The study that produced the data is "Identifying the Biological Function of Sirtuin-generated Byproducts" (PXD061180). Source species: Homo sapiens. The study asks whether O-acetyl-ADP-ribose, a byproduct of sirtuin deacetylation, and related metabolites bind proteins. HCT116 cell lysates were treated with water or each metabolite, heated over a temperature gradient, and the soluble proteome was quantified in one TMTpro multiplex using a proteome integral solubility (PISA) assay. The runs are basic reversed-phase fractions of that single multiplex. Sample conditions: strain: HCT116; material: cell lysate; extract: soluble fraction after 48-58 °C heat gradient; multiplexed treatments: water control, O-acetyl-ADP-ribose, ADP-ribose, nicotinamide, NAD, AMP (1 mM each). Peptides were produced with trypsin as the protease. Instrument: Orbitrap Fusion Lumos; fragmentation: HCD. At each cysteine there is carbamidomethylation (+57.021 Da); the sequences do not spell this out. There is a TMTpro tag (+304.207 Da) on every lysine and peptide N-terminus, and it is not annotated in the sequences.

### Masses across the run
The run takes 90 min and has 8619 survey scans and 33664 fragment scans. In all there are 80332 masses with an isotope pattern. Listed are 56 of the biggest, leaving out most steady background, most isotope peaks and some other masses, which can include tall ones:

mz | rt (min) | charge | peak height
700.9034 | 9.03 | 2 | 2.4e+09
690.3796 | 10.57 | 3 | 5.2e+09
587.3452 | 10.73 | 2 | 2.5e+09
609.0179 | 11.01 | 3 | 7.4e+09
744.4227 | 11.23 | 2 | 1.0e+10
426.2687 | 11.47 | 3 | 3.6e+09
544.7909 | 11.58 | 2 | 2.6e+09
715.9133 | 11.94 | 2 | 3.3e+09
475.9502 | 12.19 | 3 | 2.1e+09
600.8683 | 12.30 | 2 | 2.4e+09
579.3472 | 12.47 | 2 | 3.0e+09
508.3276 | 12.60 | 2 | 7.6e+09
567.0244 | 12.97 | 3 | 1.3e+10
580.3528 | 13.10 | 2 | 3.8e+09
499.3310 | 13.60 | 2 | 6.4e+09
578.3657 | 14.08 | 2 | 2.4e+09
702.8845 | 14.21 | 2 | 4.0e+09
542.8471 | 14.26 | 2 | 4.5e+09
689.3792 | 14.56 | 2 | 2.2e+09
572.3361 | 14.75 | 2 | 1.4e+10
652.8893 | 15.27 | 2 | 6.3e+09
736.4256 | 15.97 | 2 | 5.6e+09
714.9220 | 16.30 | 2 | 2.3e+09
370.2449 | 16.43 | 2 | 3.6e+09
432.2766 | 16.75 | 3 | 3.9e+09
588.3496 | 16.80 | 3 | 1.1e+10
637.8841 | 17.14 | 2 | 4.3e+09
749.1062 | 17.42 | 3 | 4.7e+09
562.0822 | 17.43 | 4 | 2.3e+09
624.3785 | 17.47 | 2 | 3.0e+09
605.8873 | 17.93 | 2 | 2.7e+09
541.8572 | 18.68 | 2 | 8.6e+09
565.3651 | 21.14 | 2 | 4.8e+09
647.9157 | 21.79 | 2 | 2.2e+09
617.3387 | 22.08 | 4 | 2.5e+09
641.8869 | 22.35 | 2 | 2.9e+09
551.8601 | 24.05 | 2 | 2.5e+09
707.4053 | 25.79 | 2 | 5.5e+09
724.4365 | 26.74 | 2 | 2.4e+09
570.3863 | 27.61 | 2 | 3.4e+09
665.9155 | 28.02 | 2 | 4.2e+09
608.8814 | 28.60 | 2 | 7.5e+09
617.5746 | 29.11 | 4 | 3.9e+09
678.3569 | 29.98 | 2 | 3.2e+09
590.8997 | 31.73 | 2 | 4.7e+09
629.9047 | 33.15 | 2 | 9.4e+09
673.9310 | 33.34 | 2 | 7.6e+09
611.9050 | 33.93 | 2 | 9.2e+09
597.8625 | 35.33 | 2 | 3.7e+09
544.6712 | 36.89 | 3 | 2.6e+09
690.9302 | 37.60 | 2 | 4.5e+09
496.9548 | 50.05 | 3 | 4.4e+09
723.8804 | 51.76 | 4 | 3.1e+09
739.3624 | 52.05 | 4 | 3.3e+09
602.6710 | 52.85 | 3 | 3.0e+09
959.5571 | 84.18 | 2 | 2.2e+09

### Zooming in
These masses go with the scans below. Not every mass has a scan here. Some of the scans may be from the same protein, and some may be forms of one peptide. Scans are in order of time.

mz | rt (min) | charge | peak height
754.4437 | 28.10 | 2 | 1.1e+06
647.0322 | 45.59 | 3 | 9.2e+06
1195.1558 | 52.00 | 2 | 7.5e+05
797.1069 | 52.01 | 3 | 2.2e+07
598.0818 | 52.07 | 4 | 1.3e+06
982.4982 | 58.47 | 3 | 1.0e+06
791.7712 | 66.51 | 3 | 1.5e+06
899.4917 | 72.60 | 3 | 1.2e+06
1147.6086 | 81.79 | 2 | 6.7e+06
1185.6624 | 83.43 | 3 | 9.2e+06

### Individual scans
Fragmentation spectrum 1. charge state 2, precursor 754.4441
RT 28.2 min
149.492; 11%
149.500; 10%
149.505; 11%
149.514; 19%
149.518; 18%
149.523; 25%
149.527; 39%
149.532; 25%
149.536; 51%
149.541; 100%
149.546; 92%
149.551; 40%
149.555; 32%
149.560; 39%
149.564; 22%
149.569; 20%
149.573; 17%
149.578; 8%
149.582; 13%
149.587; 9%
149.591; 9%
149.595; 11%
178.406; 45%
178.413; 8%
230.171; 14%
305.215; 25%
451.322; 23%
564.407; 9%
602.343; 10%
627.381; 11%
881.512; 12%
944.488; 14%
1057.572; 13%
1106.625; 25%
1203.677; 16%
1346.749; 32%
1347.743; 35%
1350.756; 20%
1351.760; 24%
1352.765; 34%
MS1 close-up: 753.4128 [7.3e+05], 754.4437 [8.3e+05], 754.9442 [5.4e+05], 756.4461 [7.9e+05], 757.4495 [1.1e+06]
Sequence: PPQGMEIK
Confidence: low
Marked peaks: whole tag 305.22, y(1) 451.32, y(2) 564.41, b(3) 627.38, y(5) 881.51, b(6) 944.49, b(7) 1057.57, y(7) 1106.63

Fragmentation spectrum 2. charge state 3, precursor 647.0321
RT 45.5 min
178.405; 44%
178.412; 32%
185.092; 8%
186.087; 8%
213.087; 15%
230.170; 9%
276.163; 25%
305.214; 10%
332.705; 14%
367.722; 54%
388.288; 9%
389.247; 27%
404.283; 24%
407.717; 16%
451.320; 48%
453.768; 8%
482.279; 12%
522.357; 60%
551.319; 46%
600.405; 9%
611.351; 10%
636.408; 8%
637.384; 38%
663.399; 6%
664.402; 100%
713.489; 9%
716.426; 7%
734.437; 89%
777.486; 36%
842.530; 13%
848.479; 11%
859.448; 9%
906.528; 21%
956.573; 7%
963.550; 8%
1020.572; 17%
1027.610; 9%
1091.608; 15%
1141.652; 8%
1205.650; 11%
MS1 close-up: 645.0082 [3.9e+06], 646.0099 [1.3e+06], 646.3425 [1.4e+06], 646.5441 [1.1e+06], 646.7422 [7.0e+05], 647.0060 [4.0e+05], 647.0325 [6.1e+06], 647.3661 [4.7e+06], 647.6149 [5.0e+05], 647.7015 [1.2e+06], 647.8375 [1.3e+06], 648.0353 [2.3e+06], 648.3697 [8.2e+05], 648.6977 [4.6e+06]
Sequence: VM[Oxidation]LLEGGANPDAK
Confidence: high
Marked peaks: internal PD-28 185.09, internal AN 186.09, internal PD 213.09, whole tag 305.21, y(4)^2 367.72, b(1) 404.28, y(1) 451.32, y(2) 522.36, b(2) 551.32, b(3)-64 600.41, a(3) 636.41, y(3) 637.38, b(3) 664.40, b(4)-64 713.49, y(4)-18 716.43, y(4) 734.44, b(4) 777.49, b(5)-64 842.53, y(5) 848.48, b(5) 906.53, b(7)-64 956.57, b(6) 963.55, b(7) 1020.57, b(8)-64 1027.61, b(8) 1091.61, b(9)-64 1141.65, b(9) 1205.65

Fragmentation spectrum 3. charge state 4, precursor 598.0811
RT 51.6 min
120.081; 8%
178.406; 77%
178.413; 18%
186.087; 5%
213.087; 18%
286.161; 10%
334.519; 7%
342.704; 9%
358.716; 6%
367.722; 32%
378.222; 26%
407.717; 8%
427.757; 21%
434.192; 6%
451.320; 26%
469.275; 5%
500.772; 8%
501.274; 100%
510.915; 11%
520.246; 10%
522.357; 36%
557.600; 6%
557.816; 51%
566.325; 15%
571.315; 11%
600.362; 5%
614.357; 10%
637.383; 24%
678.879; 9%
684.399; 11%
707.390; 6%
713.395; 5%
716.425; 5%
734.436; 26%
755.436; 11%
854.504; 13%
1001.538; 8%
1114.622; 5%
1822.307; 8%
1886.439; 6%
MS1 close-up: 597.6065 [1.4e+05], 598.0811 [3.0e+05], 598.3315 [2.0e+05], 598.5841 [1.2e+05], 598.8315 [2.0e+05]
Against scan 2, this peptide measures about 450.22 Da heavier. Shared peaks include scan 2's y(1), y(2), y(3), y(4) and y(4)^2. Shifted by that mass: that scan's b(1) to 854.50 (b(5) here), b(2) to 1001.54 (b(6) here), b(3) to 1114.62 (b(7) here).
Sequence: HEIAVM[Oxidation]LLEGGANPDAK
Confidence: high
Marked peaks: internal AN 186.09, internal PD 213.09, b(2)^2 286.16, b(3)^2 342.70, y(4)-18^2 358.72, y(4)^2 367.72, b(4)^2 378.22, b(5)^2 427.76, y(1) 451.32, b(6)^2 501.27, y(2) 522.36, b(7)^2 557.82, b(2) 571.32, b(8)^2 614.36, y(3) 637.38, b(9)^2 678.88, b(3) 684.40, b(10)^2 707.39, y(4)-18 716.43, y(4) 734.44, b(4) 755.44, b(5) 854.50, b(6) 1001.54, b(7) 1114.62

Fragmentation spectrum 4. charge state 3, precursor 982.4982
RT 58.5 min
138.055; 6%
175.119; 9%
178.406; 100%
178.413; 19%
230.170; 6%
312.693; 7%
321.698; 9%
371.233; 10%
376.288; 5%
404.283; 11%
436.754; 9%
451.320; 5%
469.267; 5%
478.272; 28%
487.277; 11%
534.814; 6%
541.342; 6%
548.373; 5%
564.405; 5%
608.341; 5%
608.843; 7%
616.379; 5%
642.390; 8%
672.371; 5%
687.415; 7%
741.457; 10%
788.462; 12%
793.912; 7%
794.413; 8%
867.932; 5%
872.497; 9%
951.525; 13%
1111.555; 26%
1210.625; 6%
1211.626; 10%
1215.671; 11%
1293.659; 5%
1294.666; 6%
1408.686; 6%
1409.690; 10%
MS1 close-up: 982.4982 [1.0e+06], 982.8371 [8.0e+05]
Sequence: VHTVMTLEQQDM[Oxidation]VCYTAQTLVR via the M+2 peak
Confidence: high
Marked peaks: y(1) 175.12, b(3)-18^2 312.69, b(3)^2 321.70, b(4)^2 371.23, a(1) 376.29, b(1) 404.28, b(5)^2 436.75, b(6)-18^2 478.27, b(6)^2 487.28, b(7)-18^2 534.81, b(2) 541.34, b(8)^2 608.34, b(8)^2 isotope 608.84, y(5) 616.38, b(3) 642.39, b(9)^2 672.37, y(6) 687.42, b(4) 741.46, y(7) 788.46, b(11)^2 793.91, b(11)^2 isotope 794.41, b(5) 872.50, y(8) 951.53, y(9) 1111.56, y(10) 1210.63, y(10) isotope 1211.63, b(8) 1215.67, y(11)-64 1293.66, y(11)-64 isotope 1294.67, y(12)-64 1408.69, y(12)-64 isotope 1409.69

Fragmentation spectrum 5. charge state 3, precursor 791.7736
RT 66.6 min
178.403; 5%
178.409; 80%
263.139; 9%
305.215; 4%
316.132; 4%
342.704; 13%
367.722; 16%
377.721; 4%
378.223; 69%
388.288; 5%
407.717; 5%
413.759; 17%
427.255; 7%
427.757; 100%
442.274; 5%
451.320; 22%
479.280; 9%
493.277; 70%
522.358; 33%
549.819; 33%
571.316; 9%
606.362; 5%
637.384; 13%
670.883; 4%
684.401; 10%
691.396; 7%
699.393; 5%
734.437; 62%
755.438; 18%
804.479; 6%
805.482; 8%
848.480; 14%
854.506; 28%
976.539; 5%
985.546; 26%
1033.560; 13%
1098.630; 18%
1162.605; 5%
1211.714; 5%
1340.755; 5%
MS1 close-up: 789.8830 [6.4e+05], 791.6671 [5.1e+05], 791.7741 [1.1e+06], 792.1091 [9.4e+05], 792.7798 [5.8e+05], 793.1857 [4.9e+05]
Relative to scan 3, the neutral mass is about 16.00 Da lighter. The peaks in common include that scan's b(4)^2, b(5), b(5)^2, y(1), y(2), y(3), y(4) and y(4)^2. Moved by the same mass, divided by the ion's charge: scan 3's b(6) to 985.55, b(6)^2 to 493.28, b(7) to 1098.63, b(7)^2 to 549.82, b(8)^2 to 606.36.
Sequence: HEIAVMLLEGGANPDAK
Confidence: high
Marked peaks: whole tag 305.22, b(3)^2 342.70, y(4)^2 367.72, b(4)^2 378.22, b(5)^2 427.76, b(1) 442.27, y(1) 451.32, b(6)^2 493.28, y(2) 522.36, b(7)^2 549.82, b(2) 571.32, b(8)^2 606.36, y(3) 637.38, b(9)^2 670.88, b(3) 684.40, b(10)^2 699.39, y(4) 734.44, b(4) 755.44, y(5) 848.48, b(5) 854.51, y(7) 976.54, b(6) 985.55, y(8) 1033.56, b(7) 1098.63, y(9) 1162.61, b(8) 1211.71, b(9) 1340.76

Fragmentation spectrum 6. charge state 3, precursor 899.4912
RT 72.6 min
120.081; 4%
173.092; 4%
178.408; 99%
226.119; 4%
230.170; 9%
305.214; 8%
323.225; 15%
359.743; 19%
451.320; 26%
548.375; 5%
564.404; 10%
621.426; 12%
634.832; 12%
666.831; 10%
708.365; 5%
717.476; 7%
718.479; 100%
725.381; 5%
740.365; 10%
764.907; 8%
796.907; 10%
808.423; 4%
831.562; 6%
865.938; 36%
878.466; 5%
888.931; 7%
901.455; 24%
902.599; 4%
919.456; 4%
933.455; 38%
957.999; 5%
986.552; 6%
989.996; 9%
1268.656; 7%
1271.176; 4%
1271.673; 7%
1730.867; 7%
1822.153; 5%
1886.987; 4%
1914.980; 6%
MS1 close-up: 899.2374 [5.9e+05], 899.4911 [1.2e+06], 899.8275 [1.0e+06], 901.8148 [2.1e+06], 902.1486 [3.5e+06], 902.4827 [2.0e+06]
Sequence: QRPPSEM[Oxidation]ADFLSDAIPGLK
Confidence: fairly high
Marked peaks: imm. F 120.08, whole tag 305.21, y(4)^2 359.74, y(1) 451.32, y(2) 564.40, y(3) 621.43, b(9)^2 666.83, y(4) 718.48, b(10)^2 740.37, b(11)^2 796.91, y(5) 831.56, b(13)-18^2 888.93, y(6) 902.60, b(14)^2 933.46, b(15)^2 990.00, b(9)-64 1268.66, b(13)-64 1730.87, b(15)-64 1914.98

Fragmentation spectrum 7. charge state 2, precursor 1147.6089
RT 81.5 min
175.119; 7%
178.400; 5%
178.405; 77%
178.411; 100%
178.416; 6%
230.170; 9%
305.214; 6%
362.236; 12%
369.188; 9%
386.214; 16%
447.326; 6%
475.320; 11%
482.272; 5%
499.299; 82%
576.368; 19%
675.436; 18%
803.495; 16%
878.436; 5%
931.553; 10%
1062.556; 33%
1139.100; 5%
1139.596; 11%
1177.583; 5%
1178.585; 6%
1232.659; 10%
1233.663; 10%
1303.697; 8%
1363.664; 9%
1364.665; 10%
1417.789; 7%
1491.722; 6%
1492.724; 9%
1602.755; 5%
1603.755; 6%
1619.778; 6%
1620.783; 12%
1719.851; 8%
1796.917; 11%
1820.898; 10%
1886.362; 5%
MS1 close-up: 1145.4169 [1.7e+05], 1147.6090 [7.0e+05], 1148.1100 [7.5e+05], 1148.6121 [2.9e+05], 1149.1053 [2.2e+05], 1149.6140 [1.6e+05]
Sequence: GLTVQQWDALYTDLPNR
Confidence: high
Marked peaks: y(1) 175.12, whole tag 305.21, b(1) 362.24, y(3)-17 369.19, y(3) 386.21, a(2) 447.33, b(2) 475.32, y(4)-17 482.27, y(4) 499.30, b(3) 576.37, b(4) 675.44, b(5) 803.50, y(7) 878.44, b(6) 931.55, y(9) 1062.56, precursor-17^2 1139.10, precursor-17^2 isotope 1139.60, y(10) 1177.58, y(10) isotope 1178.59, b(8) 1232.66, b(8) isotope 1233.66, b(9) 1303.70, y(11) 1363.66, y(11) isotope 1364.67, y(12) 1491.72, y(12) isotope 1492.72, y(13)-17 1602.76, y(13)-17 isotope 1603.76, y(13) 1619.78

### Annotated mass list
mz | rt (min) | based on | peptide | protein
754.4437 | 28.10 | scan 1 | PPQGMEIK (uncertain) | PGM3, if the peptide is right
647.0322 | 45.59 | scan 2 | VM[Oxidation]LLEGGANPDAK | PSMD10
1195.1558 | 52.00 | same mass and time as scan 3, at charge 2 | HEIAVM[Oxidation]LLEGGANPDAK | PSMD10
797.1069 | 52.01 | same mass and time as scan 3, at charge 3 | HEIAVM[Oxidation]LLEGGANPDAK | PSMD10
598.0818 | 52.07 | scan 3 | HEIAVM[Oxidation]LLEGGANPDAK | PSMD10
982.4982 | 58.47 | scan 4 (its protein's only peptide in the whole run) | VHTVMTLEQQDM[Oxidation]VCYTAQTLVR via the M+2 peak | ILF2 (rests on one peptide)
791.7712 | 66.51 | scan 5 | HEIAVMLLEGGANPDAK | PSMD10
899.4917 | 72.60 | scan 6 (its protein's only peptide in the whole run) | QRPPSEM[Oxidation]ADFLSDAIPGLK | TBC1D15 (rests on one peptide)
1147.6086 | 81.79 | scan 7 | GLTVQQWDALYTDLPNR | PGM3
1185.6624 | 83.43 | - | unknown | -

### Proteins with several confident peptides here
- Scans 2, 3 and 5: 2 peptides of 26S proteasome non-ATPase regulatory subunit 10 (PSMD10, O75832). These scans cover residues 119-135 of its 226 residues.